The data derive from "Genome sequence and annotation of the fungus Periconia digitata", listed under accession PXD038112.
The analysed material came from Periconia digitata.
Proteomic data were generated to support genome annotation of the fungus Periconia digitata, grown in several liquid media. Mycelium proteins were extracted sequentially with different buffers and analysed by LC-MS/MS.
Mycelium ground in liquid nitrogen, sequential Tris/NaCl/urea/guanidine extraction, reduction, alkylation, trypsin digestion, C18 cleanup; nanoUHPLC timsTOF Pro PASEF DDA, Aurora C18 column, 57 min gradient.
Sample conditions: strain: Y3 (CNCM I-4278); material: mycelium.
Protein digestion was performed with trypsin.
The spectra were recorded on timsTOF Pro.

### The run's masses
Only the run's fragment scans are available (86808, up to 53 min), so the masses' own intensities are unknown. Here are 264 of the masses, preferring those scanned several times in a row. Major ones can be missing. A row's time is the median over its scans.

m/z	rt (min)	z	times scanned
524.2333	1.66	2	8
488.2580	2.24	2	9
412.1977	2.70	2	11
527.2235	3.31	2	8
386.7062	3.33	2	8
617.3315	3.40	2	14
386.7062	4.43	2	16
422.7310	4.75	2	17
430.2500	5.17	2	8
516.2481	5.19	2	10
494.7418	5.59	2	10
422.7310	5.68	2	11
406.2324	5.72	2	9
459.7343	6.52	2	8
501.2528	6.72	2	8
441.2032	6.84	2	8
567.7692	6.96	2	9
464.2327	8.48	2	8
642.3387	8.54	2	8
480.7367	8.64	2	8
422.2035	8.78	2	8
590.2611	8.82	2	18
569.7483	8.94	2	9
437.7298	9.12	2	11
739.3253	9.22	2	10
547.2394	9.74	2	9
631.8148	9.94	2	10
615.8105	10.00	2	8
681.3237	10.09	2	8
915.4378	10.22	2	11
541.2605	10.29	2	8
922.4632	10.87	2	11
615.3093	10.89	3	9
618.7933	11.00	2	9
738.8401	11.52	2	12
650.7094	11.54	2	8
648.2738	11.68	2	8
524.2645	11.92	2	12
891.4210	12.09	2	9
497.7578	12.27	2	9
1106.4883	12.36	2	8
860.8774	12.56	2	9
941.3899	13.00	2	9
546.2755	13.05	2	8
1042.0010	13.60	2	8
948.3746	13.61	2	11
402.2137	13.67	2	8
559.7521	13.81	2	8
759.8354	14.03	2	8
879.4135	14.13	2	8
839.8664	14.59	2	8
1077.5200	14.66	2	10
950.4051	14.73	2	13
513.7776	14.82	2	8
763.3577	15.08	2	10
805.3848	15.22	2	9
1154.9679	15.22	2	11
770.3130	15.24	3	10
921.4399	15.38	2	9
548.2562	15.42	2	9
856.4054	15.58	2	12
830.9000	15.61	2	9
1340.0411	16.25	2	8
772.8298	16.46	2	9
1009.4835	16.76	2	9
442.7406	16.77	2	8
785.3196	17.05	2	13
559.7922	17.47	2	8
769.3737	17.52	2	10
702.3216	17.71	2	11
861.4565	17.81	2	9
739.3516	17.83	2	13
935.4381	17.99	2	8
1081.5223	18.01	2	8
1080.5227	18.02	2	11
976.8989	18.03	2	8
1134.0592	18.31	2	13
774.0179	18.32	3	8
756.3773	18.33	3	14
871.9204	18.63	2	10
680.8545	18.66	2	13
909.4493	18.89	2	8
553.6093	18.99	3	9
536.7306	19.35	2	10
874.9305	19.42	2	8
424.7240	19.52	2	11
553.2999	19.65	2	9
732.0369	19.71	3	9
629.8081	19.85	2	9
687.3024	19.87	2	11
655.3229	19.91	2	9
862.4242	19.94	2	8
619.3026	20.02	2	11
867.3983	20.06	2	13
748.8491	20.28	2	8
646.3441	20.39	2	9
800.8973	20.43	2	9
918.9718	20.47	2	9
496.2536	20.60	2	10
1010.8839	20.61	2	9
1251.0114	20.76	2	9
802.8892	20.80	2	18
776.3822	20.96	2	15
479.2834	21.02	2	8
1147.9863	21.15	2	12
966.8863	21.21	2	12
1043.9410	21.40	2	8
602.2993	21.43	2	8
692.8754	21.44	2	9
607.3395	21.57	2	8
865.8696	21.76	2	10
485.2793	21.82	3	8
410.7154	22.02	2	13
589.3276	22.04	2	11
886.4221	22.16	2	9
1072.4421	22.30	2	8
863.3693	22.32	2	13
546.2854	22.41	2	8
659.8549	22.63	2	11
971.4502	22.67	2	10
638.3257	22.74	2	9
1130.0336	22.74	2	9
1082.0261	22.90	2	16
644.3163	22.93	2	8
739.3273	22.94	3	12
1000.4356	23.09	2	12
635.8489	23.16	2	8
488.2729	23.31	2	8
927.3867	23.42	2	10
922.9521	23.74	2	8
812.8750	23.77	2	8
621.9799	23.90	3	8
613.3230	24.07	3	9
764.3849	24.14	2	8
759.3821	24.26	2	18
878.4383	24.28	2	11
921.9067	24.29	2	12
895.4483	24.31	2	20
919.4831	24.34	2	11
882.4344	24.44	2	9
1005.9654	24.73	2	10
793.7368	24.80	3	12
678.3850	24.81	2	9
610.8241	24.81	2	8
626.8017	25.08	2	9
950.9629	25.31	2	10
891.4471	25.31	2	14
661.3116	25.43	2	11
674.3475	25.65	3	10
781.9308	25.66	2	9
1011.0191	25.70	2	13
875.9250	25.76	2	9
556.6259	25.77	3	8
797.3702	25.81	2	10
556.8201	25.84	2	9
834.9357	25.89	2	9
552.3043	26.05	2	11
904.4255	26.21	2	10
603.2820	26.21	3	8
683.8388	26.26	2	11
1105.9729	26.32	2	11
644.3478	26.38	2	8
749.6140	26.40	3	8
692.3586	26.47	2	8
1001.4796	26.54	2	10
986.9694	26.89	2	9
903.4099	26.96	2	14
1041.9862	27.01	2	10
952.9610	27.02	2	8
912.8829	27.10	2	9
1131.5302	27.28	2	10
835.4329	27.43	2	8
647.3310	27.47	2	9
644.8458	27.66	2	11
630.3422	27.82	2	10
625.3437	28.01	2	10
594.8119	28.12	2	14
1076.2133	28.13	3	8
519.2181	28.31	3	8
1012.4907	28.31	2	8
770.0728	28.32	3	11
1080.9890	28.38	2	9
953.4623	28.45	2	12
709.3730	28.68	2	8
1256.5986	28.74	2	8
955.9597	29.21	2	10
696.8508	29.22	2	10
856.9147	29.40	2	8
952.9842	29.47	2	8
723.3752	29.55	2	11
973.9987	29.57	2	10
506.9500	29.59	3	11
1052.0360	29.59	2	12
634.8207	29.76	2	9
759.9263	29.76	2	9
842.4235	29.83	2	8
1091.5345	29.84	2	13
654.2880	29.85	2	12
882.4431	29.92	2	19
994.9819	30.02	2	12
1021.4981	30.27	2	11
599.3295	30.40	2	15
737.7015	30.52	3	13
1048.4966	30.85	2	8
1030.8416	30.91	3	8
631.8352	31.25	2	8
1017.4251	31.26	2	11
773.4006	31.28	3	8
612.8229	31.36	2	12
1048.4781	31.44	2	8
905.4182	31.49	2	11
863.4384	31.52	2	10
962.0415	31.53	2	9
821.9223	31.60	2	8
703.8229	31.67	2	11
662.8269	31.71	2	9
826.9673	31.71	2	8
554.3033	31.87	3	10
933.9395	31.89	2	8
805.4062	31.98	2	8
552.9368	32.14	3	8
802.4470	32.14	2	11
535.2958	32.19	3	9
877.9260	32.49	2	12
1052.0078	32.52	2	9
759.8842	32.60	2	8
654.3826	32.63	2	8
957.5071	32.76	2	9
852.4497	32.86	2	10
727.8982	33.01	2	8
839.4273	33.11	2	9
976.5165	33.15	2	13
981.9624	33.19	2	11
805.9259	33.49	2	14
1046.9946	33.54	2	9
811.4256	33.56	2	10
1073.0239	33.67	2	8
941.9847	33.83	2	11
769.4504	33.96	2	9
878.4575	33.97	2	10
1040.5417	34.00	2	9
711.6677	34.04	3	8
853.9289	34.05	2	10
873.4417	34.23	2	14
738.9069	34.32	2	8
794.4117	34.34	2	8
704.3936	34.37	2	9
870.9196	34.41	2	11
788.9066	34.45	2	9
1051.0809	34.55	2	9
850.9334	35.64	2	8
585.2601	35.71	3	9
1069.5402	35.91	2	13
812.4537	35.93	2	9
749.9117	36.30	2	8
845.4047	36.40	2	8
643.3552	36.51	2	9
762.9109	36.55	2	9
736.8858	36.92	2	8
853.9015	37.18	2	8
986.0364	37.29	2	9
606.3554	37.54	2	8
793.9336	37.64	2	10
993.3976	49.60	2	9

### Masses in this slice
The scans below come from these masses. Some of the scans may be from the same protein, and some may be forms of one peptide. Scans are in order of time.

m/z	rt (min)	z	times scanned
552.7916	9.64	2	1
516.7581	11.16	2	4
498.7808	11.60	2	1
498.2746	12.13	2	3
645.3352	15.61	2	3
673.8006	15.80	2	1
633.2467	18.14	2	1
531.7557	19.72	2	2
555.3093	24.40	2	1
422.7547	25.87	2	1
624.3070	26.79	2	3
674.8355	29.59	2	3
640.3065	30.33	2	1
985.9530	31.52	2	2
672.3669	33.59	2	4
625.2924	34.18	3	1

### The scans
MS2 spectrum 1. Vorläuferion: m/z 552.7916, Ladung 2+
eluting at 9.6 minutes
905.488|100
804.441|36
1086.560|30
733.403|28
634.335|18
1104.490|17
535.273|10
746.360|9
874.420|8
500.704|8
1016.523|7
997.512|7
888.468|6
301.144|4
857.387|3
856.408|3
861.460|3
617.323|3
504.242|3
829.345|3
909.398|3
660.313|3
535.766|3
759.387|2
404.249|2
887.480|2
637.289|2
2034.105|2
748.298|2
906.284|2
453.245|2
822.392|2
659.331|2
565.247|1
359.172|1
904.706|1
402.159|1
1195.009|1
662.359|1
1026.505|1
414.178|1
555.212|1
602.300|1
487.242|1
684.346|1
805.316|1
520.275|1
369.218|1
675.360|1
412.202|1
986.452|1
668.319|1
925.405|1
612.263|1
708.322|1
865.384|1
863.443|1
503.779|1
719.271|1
Explained peaks: 404.249 is y4, 634.335 is y6, 733.403 is y7, 804.441 is y8, 905.488 is y9, 453.245 is y9++, 887.480 is y9-H2O, 888.468 is y9-NH3, 1016.523 is y10-NH3
Ranked matches:
1. AQTAVETTGVK 0.99
From: Probable electron transfer flavoprotein subunit beta (PDIGIT_LOCUS10051, A0A9W4UJ60)

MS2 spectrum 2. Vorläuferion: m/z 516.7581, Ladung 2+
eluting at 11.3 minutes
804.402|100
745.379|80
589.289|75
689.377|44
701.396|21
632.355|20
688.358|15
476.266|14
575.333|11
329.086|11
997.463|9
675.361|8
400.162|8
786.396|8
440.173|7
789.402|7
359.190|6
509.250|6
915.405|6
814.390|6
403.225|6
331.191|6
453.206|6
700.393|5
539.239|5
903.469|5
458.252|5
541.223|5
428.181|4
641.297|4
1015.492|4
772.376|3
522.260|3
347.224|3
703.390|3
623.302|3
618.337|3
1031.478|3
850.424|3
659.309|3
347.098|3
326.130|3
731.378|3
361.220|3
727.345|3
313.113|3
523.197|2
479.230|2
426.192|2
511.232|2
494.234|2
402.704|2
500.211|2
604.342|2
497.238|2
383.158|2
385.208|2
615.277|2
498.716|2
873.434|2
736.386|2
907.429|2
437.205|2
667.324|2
Explained peaks: 347.224 is y3, 476.266 is y4, 575.333 is y5, 632.355 is y6, 689.377 is y7, 804.402 is y8, 402.704 is y8++, 903.469 is y9, 458.252 is y4-H2O, 786.396 is y8-H2O, 326.130 is b3-H2O, 440.173 is b5-H2O, 539.239 is b6-H2O
Ranked matches:
1. EVDGGVETVK 0.99
From: Probable electron transfer flavoprotein subunit beta (PDIGIT_LOCUS10051, A0A9W4UJ60)
Looks chimeric with: EC[+57.0215]GVADEVR (2+, m/z 517.73): 347.098 is b3, 403.225 is y3, 589.289 is y5, 688.358 is y6, 745.379 is y7

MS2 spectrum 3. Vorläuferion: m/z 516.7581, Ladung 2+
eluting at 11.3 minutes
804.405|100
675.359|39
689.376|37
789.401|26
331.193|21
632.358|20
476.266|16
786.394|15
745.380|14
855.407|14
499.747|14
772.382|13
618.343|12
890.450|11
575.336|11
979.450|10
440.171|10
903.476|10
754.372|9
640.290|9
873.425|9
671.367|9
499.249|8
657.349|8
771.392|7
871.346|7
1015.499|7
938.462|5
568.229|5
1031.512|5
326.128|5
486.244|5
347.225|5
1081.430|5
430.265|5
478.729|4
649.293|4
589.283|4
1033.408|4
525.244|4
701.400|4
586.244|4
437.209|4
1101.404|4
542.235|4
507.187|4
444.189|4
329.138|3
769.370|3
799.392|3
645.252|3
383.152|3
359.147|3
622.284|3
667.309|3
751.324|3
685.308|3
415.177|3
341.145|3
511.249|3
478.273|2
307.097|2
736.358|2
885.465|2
The same precursor as scan 2 and at about the same time. Shared peaks include that scan's y3, y4, y5, y6, y7, y8 and y9.
Explained peaks: 347.225 is y3, 476.266 is y4, 575.336 is y5, 632.358 is y6, 689.376 is y7, 804.405 is y8, 903.476 is y9, 671.367 is y7-H2O, 786.394 is y8-H2O, 885.465 is y9-H2O, 326.128 is b3-H2O, 383.152 is b4-H2O, 440.171 is b5-H2O
Ranked matches:
1. EVDGGVETVK 0.99
From: Probable electron transfer flavoprotein subunit beta (PDIGIT_LOCUS10051, A0A9W4UJ60)

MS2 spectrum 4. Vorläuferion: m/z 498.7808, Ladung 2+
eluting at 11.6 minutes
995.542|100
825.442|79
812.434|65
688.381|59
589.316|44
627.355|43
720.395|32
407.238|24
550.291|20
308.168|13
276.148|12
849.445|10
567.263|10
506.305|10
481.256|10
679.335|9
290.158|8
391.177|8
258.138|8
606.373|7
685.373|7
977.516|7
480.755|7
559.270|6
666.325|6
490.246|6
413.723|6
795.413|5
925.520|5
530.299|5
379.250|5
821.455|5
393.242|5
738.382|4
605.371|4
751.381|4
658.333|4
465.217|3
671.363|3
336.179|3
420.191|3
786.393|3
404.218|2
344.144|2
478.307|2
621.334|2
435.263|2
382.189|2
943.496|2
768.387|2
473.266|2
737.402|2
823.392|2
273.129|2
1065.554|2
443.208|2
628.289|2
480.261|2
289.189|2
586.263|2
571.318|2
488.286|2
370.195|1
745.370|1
Explained peaks: 276.148 is y2, 391.177 is y3, 490.246 is y4, 589.316 is y5, 688.381 is y6, 825.442 is y7, 308.168 is b3, 407.238 is b4, 506.305 is b5, 605.371 is b6, 720.395 is b7, 849.445 is b8, 258.138 is y2-H2O, 671.363 is y6-NH3, 336.179 is y6-NH3++, 404.218 is y7-H2O++, 290.158 is b3-H2O, 488.286 is b5-H2O, 478.307 is a5, 995.542 is precursor, 344.144 is int. VDE, 443.208 is int. VVDE, 606.373 is b6 iso1
Ranked matches:
1. GIHVVVDEK picked at isotope +1 0.99
From: Probable electron transfer flavoprotein subunit beta (PDIGIT_LOCUS10051, A0A9W4UJ60)

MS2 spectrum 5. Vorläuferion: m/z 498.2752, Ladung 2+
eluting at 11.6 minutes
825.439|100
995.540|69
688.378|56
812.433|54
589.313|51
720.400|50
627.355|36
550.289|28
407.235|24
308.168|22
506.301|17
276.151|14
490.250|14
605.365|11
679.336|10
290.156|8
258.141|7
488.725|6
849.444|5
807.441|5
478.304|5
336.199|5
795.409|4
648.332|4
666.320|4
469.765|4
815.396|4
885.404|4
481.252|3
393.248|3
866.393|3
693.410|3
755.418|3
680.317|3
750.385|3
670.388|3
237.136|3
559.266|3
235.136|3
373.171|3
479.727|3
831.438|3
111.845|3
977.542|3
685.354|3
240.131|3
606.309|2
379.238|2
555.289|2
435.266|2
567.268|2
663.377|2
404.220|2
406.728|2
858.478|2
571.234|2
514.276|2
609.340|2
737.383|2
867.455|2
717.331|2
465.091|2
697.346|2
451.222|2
Explained peaks: 276.151 is y2, 490.250 is y4, 589.313 is y5, 688.378 is y6, 825.439 is y7, 469.765 is y8++, 308.168 is b3, 407.235 is b4, 506.301 is b5, 605.365 is b6, 720.400 is b7, 849.444 is b8, 258.141 is y2-H2O, 373.171 is y3-H2O, 807.441 is y7-H2O, 404.220 is y7-H2O++, 290.156 is b3-H2O, 831.438 is b8-H2O, 379.238 is a4, 995.540 is precursor, 336.199 is int. HVV, 435.266 is int. HVVV
Ranked matches:
1. GIHVVVDEK 0.99
From: Probable electron transfer flavoprotein subunit beta (PDIGIT_LOCUS10051, A0A9W4UJ60)

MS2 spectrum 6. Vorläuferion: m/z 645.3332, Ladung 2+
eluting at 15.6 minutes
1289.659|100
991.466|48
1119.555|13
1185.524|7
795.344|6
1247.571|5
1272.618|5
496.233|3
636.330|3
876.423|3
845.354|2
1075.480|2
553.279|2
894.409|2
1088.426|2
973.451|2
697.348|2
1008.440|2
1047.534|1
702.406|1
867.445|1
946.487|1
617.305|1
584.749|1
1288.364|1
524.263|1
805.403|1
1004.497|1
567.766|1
Explained peaks: 795.344 is y7, 894.409 is y8, 991.466 is y9, 496.233 is y9++, 1119.555 is y10, 867.445 is b9, 973.451 is y9-H2O, 636.330 is precursor-H2O++, 1289.659 is precursor
Ranked matches:
1. GLKPVGEADFEK 0.90
From: VLRF1 domain-containing protein (PDIGIT_LOCUS10048, A0A9W4UKZ5)

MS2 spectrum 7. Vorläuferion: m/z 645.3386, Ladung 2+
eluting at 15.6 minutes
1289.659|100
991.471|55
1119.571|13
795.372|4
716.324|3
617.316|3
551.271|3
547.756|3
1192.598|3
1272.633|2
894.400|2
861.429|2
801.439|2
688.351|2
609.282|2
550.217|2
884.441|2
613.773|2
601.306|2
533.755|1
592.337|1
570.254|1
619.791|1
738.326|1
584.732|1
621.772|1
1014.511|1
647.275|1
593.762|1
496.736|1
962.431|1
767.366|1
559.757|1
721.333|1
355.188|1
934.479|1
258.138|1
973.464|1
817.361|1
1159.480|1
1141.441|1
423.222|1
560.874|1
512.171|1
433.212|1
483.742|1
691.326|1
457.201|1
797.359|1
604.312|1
The same precursor as scan 6 and at about the same time. Recurring here: scan 6's y8, y9 and y10.
Explained peaks: 423.222 is y3, 609.282 is y5, 738.326 is y6, 894.400 is y8, 991.471 is y9, 1119.571 is y10, 1014.511 is b10, 973.464 is y9-H2O, 551.271 is y10-H2O++, 1289.659 is precursor
Ranked matches:
1. GLKPVGEADFEK 0.99
From: VLRF1 domain-containing protein (PDIGIT_LOCUS10048, A0A9W4UKZ5)

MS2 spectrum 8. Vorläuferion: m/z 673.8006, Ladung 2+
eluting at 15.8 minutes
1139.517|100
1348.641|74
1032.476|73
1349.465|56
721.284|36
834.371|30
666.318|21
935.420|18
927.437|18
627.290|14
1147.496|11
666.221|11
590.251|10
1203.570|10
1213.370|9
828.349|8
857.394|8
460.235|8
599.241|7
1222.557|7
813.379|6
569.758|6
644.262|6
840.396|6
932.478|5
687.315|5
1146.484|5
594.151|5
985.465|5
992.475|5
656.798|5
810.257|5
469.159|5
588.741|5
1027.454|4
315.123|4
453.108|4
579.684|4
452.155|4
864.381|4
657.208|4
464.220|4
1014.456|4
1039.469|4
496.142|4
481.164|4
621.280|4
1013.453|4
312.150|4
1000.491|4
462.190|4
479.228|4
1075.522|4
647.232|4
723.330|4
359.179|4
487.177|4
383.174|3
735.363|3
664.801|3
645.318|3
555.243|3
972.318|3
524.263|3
Explained peaks: 590.251 is y5, 721.284 is y6, 834.371 is y7, 935.420 is y8, 1032.476 is y9, 1147.496 is y10, 315.123 is b4, 1014.456 is y9-H2O, 664.801 is precursor-H2O++
Ranked matches:
1. AGADPTIMNDDAR 0.98
From: VLRF1 domain-containing protein (PDIGIT_LOCUS10048, A0A9W4UKZ5)

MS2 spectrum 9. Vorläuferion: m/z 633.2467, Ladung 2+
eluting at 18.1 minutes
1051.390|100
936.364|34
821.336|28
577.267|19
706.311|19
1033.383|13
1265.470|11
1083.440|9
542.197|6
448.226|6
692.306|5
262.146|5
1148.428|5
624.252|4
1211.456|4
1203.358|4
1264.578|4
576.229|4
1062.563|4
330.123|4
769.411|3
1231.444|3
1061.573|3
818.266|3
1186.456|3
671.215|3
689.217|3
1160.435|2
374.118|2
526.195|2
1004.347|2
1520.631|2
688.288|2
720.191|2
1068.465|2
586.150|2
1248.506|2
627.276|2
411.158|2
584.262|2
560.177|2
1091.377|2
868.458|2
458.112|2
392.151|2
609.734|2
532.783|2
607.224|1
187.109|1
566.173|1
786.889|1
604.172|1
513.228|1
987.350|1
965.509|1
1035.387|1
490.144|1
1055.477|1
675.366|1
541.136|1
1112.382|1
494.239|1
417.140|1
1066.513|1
Explained peaks: 262.146 is y2, 448.226 is y3, 577.267 is y4, 706.311 is y5, 821.336 is y6, 936.364 is y7, 1051.390 is y8, 526.195 is y8++, 330.123 is b3, 560.177 is b5, 689.217 is b6, 818.266 is b7, 1004.347 is b8, 1091.377 is b9, 688.288 is y5-H2O, 1033.383 is y8-H2O, 671.215 is b6-H2O, 187.109 is a2, 624.252 is precursor-H2O++, 374.118 is int. DEE
Ranked matches:
1. DVDDDEEWSR 0.99
From: Purine permease (PDIGIT_LOCUS10244, A0A9W4ULM8)

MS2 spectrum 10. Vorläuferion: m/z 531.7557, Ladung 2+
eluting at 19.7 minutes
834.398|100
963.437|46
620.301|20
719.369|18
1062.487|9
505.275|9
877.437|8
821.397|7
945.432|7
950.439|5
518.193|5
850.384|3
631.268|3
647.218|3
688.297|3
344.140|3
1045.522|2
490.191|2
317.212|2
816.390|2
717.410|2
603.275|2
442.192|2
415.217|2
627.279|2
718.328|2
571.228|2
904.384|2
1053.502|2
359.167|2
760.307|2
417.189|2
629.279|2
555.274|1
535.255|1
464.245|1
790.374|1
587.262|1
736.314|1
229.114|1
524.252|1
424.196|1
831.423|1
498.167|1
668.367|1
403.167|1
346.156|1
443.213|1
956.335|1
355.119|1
Explained peaks: 317.212 is y3, 505.275 is y5, 620.301 is y6, 719.369 is y7, 834.398 is y8, 963.437 is y9, 229.114 is b2, 344.140 is b3, 443.213 is b4, 603.275 is y6-NH3, 816.390 is y8-H2O, 945.432 is y9-H2O, 415.217 is a4
Ranked matches:
1. VEDVDGMIGK 0.99
From: Probable electron transfer flavoprotein subunit beta (PDIGIT_LOCUS10051, A0A9W4UJ60)

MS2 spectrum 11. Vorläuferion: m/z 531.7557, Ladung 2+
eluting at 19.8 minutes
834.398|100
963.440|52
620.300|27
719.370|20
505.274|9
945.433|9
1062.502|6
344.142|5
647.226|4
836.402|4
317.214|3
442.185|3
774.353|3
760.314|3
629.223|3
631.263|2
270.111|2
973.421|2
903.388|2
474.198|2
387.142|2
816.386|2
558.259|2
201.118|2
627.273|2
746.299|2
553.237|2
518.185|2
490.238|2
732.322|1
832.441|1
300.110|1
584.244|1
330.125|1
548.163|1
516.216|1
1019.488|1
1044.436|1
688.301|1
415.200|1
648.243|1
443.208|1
The same precursor as scan 10 and at about the same time. The peaks in common include scan 10's b3, b4, y3, y5, y6, y7, y8 and y9.
Explained peaks: 317.214 is y3, 505.274 is y5, 620.300 is y6, 719.370 is y7, 834.398 is y8, 963.440 is y9, 344.142 is b3, 443.208 is b4, 746.299 is b7, 816.386 is y8-H2O, 945.433 is y9-H2O, 201.118 is a2, 1062.502 is precursor, 330.125 is int. DVD
Ranked matches:
1. VEDVDGMIGK 0.99
From: Probable electron transfer flavoprotein subunit beta (PDIGIT_LOCUS10051, A0A9W4UJ60)

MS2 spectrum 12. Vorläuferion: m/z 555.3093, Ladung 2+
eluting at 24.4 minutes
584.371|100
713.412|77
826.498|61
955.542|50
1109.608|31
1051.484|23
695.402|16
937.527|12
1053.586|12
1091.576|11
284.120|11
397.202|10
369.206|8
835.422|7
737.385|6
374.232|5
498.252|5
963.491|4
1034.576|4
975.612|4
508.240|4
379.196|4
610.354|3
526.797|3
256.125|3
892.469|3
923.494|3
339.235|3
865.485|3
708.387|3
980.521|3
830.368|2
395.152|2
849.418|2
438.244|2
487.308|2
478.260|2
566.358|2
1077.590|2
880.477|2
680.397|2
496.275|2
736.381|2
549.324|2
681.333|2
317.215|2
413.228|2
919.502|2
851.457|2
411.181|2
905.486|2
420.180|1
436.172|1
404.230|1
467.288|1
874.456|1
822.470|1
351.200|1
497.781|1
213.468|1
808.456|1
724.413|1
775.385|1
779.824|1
Explained peaks: 317.215 is y3, 374.232 is y4, 584.371 is y6, 713.412 is y7, 826.498 is y8, 955.542 is y9, 526.797 is y10++, 284.120 is b3, 397.202 is b4, 736.381 is b7, 892.469 is b9, 695.402 is y7-H2O, 937.527 is y9-H2O, 1034.576 is y10-H2O, 379.196 is b4-H2O, 508.240 is b5-H2O, 775.385 is b8-H2O, 874.456 is b9-H2O, 256.125 is a3, 708.387 is a7, 1109.608 is precursor
Ranked matches:
1. GPELEPLGVAK 0.99
From: Probable electron transfer flavoprotein subunit beta (PDIGIT_LOCUS10051, A0A9W4UJ60)

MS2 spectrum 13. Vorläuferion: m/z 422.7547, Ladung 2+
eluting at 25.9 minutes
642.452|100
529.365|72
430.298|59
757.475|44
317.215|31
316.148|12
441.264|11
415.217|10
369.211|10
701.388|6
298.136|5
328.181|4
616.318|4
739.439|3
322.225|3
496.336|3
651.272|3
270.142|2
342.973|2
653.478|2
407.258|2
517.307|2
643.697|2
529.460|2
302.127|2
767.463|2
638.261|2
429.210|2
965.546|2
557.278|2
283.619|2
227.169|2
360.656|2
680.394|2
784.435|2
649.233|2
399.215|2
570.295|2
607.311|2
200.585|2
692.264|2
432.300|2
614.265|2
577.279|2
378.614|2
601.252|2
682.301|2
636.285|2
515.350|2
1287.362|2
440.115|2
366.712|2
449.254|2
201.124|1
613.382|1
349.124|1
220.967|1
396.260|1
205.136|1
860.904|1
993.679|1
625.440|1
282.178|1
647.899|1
Explained peaks: 317.215 is y3, 430.298 is y4, 529.365 is y5, 642.452 is y6, 757.475 is y7, 316.148 is b3, 415.217 is b4, 298.136 is b3-H2O, 680.394 is b7-H2O, 328.181 is int. DLV, 441.264 is int. DLVI
Ranked matches:
1. SDLVILGK 0.99
From: Probable electron transfer flavoprotein subunit beta (PDIGIT_LOCUS10051, A0A9W4UJ60)

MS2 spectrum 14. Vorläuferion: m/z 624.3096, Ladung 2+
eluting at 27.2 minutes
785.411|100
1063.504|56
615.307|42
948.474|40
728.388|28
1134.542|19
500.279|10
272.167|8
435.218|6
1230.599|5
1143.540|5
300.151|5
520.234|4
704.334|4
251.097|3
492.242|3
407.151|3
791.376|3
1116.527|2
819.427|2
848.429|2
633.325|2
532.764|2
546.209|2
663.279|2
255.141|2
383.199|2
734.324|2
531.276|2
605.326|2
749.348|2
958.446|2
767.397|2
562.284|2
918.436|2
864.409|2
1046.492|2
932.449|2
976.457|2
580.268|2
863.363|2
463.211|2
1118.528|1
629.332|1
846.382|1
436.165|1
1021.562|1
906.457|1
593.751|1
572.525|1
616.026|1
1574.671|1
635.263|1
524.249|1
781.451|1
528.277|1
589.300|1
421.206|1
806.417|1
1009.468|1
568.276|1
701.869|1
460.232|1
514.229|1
Explained peaks: 272.167 is y2, 500.279 is y4, 615.307 is y5, 728.388 is y6, 785.411 is y7, 948.474 is y8, 1063.504 is y9, 1134.542 is y10, 300.151 is b3, 463.211 is b4, 520.234 is b5, 633.325 is b6, 976.457 is b9, 255.141 is y2-NH3, 383.199 is y3-H2O, 767.397 is y7-H2O, 1046.492 is y9-NH3, 1116.527 is y10-H2O, 958.446 is b9-H2O, 435.218 is a4, 492.242 is a5, 605.326 is a6, 407.151 is int. ADYG
Ranked matches:
1. LADYGLDVEPR 0.99
From: Probable electron transfer flavoprotein subunit beta (PDIGIT_LOCUS10051, A0A9W4UJ60)

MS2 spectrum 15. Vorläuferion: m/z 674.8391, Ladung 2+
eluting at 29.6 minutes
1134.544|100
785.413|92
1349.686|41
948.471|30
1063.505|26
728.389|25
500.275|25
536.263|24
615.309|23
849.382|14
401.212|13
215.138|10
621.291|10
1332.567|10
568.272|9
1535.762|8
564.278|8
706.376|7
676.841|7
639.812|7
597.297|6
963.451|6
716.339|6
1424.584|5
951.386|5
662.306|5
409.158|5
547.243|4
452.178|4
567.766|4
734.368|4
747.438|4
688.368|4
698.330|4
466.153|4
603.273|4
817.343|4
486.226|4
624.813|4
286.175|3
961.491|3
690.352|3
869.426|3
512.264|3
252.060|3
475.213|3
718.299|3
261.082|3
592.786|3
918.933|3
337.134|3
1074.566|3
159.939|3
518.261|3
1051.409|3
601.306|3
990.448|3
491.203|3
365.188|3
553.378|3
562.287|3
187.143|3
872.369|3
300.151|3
Compared with scan 14, the neutral mass is about 101.06 Da heavier. Recurring here: scan 14's y4, y5, y6, y7, y9 and y10. Moved by the same mass: scan 14's b5 to 621.291 (b6 here), b6 to 734.368 (b7 here).
Explained peaks: 401.212 is y3, 500.275 is y4, 615.309 is y5, 728.389 is y6, 785.413 is y7, 1063.505 is y9, 1134.544 is y10, 567.766 is y10++, 215.138 is b2, 286.175 is b3, 621.291 is b6, 734.368 is b7, 849.382 is b8, 948.471 is b9, 597.297 is y5-H2O, 603.273 is b6-H2O, 187.143 is a2, 706.376 is a7
Ranked matches:
1. TLADYGLDVEPR 0.99
From: Probable electron transfer flavoprotein subunit beta (PDIGIT_LOCUS10051, A0A9W4UJ60)

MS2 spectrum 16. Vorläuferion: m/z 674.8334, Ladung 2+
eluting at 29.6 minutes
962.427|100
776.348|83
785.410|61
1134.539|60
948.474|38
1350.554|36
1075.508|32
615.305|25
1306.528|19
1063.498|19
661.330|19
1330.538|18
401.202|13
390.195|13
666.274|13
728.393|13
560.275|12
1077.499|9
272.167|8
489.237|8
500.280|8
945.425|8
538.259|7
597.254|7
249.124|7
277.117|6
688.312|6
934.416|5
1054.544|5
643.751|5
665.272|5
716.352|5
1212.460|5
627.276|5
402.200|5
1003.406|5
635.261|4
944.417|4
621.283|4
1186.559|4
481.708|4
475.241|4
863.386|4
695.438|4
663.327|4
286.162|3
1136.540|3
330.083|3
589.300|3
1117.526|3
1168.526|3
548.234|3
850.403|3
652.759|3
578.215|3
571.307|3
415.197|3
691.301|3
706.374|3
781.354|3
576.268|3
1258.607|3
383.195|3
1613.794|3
The same precursor as scan 15 and at about the same time. Recurring here: scan 15's b6, b9, y4, y5, y6, y7, y9 and y10.
Explained peaks: 272.167 is y2, 500.280 is y4, 615.305 is y5, 728.393 is y6, 785.410 is y7, 1063.498 is y9, 1134.539 is y10, 401.202 is b4, 621.283 is b6, 948.474 is b9, 1077.499 is b10, 1117.526 is y10-NH3, 383.195 is b4-H2O, 716.352 is b7-H2O
Ranked matches:
1. TLADYGLDVEPR 0.99
From: Probable electron transfer flavoprotein subunit beta (PDIGIT_LOCUS10051, A0A9W4UJ60)

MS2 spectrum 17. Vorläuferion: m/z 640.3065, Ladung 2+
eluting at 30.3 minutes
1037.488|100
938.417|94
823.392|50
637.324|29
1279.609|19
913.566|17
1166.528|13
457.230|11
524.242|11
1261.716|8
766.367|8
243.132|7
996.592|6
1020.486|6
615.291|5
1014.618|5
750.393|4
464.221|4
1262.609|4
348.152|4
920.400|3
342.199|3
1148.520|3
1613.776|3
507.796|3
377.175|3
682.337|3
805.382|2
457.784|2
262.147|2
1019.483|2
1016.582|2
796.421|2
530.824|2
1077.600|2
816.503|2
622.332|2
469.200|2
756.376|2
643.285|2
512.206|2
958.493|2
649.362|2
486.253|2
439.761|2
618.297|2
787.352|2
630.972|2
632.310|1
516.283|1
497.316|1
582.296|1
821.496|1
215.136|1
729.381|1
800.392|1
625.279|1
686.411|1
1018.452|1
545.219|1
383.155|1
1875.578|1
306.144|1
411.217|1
Explained peaks: 262.147 is y2, 377.175 is y3, 524.242 is y4, 637.324 is y5, 766.367 is y6, 823.392 is y7, 938.417 is y8, 1037.488 is y9, 1166.528 is y10, 243.132 is b2, 342.199 is b3, 457.230 is b4, 643.285 is b6, 756.376 is b7, 1018.452 is b9, 805.382 is y7-H2O, 920.400 is y8-H2O, 1019.483 is y9-H2O, 1148.520 is y10-H2O, 625.279 is b6-H2O, 215.136 is a2, 615.291 is a6, 1279.609 is precursor
Ranked matches:
1. LEVDGELFDSR 0.99
From: Purine permease (PDIGIT_LOCUS10244, A0A9W4ULM8)

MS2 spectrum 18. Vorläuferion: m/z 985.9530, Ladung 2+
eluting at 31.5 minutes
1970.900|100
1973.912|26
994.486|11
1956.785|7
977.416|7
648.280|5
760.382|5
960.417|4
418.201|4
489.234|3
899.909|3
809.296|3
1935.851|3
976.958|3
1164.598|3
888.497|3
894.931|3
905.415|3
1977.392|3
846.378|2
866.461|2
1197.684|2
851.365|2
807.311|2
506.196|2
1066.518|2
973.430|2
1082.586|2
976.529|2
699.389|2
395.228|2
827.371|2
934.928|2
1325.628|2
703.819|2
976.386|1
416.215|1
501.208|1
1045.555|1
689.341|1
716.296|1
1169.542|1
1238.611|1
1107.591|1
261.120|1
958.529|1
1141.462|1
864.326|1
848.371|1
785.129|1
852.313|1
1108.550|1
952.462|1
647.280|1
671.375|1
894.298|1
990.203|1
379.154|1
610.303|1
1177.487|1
Explained peaks: 418.201 is y3, 489.234 is y4, 689.341 is y6, 760.382 is y7, 994.486 is y9, 1107.591 is y10, 1164.598 is y11, 899.909 is y16++, 647.280 is b6, 807.311 is b7, 864.326 is b8, 977.416 is b9, 976.958 is precursor-H2O++, 1970.900 is precursor
Ranked matches:
1. ATSC[+57.0215]NLC[+57.0215]GLSFATVADQR 0.90
From: VLRF1 domain-containing protein (PDIGIT_LOCUS10048, A0A9W4UKZ5)

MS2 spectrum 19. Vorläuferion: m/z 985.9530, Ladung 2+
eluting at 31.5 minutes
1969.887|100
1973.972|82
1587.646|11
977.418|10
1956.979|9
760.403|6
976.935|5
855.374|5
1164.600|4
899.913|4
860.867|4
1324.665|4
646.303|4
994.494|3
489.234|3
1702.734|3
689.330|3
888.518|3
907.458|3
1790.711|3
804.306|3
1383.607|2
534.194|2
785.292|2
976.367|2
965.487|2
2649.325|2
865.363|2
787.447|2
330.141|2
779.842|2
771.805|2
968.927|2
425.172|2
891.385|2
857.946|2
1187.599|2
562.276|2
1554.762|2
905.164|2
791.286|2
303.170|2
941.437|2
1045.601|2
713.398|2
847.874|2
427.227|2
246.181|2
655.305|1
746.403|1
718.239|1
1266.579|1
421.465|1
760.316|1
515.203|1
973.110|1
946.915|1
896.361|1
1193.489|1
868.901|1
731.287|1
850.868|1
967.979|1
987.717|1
Same precursor as scan 18 and at about the same time. Shared peaks include scan 18's b9, y4, y9, y11 and y16++.
Explained peaks: 489.234 is y4, 760.403 is y7, 907.458 is y8, 994.494 is y9, 1164.600 is y11, 899.913 is y16++, 534.194 is b5, 977.418 is b9, 1383.607 is b13, 847.874 is y15-NH3++, 891.385 is y16-NH3++, 941.437 is y17-H2O++, 1193.489 is b11-H2O, 976.935 is precursor-H2O++
Ranked matches:
1. ATSC[+57.0215]NLC[+57.0215]GLSFATVADQR 0.90
From: VLRF1 domain-containing protein (PDIGIT_LOCUS10048, A0A9W4UKZ5)

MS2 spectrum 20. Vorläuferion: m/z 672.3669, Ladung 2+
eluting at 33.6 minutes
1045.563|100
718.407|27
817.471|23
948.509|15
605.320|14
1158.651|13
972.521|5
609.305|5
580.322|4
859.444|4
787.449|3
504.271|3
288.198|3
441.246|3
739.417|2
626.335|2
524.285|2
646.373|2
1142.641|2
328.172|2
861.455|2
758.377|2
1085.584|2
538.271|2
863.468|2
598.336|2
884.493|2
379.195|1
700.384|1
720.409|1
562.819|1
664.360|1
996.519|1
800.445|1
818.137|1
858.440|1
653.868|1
Explained peaks: 288.198 is y2, 504.271 is y4, 605.320 is y5, 718.407 is y6, 817.471 is y7, 948.509 is y8, 1045.563 is y9, 1158.651 is y10, 626.335 is b6, 739.417 is b7, 700.384 is y6-H2O, 800.445 is y7-NH3, 379.195 is b4-NH3, 609.305 is b6-NH3, 598.336 is a6, 441.246 is int. LPMV
Ranked matches:
1. ANLPMVITTDLR 0.99
From: Probable electron transfer flavoprotein subunit beta (PDIGIT_LOCUS10051, A0A9W4UJ60)

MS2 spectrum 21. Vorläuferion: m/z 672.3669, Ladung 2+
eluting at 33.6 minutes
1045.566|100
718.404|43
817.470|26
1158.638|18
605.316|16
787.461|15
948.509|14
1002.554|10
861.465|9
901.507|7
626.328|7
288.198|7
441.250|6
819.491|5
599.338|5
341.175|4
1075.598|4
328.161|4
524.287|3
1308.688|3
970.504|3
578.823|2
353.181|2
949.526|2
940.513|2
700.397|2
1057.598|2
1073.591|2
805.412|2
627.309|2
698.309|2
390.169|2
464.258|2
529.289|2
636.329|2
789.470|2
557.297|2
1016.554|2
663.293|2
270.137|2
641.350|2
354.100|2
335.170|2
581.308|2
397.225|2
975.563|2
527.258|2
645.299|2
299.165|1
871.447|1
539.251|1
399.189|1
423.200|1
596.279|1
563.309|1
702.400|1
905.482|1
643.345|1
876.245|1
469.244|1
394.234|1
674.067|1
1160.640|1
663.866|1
Same precursor as scan 20 and at about the same time. Recurring here: scan 20's b6, y2, y5, y6, y7, y8, y9 and y10.
Explained peaks: 288.198 is y2, 605.316 is y5, 718.404 is y6, 817.470 is y7, 948.509 is y8, 1045.566 is y9, 1158.638 is y10, 299.165 is b3, 527.258 is b5, 626.328 is b6, 700.397 is y6-H2O, 441.250 is int. LPMV, 643.345 is int. PMVITT
Ranked matches:
1. ANLPMVITTDLR 0.99
From: Probable electron transfer flavoprotein subunit beta (PDIGIT_LOCUS10051, A0A9W4UJ60)

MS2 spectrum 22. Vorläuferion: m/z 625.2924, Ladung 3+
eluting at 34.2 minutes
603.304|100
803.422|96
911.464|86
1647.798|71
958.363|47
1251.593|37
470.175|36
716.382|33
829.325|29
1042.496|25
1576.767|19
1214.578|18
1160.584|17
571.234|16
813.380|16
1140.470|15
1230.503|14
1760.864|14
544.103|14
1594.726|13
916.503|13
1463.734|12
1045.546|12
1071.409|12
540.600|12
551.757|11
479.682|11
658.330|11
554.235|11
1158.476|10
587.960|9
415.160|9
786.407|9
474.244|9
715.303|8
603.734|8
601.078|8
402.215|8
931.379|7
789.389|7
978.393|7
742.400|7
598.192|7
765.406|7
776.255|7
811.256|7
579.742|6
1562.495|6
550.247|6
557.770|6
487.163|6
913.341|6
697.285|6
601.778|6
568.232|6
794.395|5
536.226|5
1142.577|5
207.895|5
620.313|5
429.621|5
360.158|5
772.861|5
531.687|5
Explained peaks: 603.304 is y5, 716.382 is y6, 803.422 is y7, 402.215 is y7++, 916.503 is y8, 1045.546 is y9, 1160.584 is y10, 470.175 is b4, 829.325 is b7, 415.160 is b7++, 958.363 is b8, 479.682 is b8++, 536.226 is b9++, 1158.476 is b10, 579.742 is b10++, 786.407 is y7-NH3, 1142.577 is y10-H2O, 697.285 is b6-NH3, 1140.470 is b10-H2O, 571.234 is b10-NH3++
Ranked matches:
1. HSMNPFDELSIEEAVR 0.90
From: Probable electron transfer flavoprotein subunit beta (PDIGIT_LOCUS10051, A0A9W4UJ60)

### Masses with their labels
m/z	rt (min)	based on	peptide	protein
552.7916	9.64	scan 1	AQTAVETTGVK	Probable electron transfer flavoprotein subunit beta (A0A9W4UJ60)
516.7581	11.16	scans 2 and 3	EVDGGVETVK	Probable electron transfer flavoprotein subunit beta (A0A9W4UJ60)
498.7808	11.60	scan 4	GIHVVVDEK picked at isotope +1	Probable electron transfer flavoprotein subunit beta (A0A9W4UJ60)
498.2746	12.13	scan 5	GIHVVVDEK	Probable electron transfer flavoprotein subunit beta (A0A9W4UJ60)
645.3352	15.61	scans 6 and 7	GLKPVGEADFEK	VLRF1 domain-containing protein (A0A9W4UKZ5)
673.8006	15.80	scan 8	AGADPTIMNDDAR	VLRF1 domain-containing protein (A0A9W4UKZ5)
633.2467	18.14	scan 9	DVDDDEEWSR	Purine permease (A0A9W4ULM8)
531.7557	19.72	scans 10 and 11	VEDVDGMIGK	Probable electron transfer flavoprotein subunit beta (A0A9W4UJ60)
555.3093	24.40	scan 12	GPELEPLGVAK	Probable electron transfer flavoprotein subunit beta (A0A9W4UJ60)
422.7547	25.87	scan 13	SDLVILGK	Probable electron transfer flavoprotein subunit beta (A0A9W4UJ60)
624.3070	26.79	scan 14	LADYGLDVEPR	Probable electron transfer flavoprotein subunit beta (A0A9W4UJ60)
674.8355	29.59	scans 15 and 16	TLADYGLDVEPR	Probable electron transfer flavoprotein subunit beta (A0A9W4UJ60)
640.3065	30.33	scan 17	LEVDGELFDSR	Purine permease (A0A9W4ULM8)
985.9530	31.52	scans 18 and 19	ATSC[+57.0215]NLC[+57.0215]GLSFATVADQR	VLRF1 domain-containing protein (A0A9W4UKZ5)
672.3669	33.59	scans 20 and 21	ANLPMVITTDLR	Probable electron transfer flavoprotein subunit beta (A0A9W4UJ60)
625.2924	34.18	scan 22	HSMNPFDELSIEEAVR	Probable electron transfer flavoprotein subunit beta (A0A9W4UJ60)

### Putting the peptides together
- Scans 1, 2, 3, 4, 5, 10, 11, 12, 13, 14, 15, 16, 20, 21 and 22: 10 peptides of Probable electron transfer flavoprotein subunit beta (PDIGIT_LOCUS10051, A0A9W4UJ60). These scans cover residues 25-51, 87-106, 117-124, 165-186, 210-221 and 239-248 of its 255 residues.
- Scans 6, 7, 8, 18 and 19: 3 peptides of VLRF1 domain-containing protein (PDIGIT_LOCUS10048, A0A9W4UKZ5). These scans cover residues 64-81, 99-110 and 501-513 of its 653 residues.
- Scans 9 and 17: 2 peptides of Purine permease (PDIGIT_LOCUS10244, A0A9W4ULM8). These scans cover residues 369-379 and 566-575 of its 600 residues.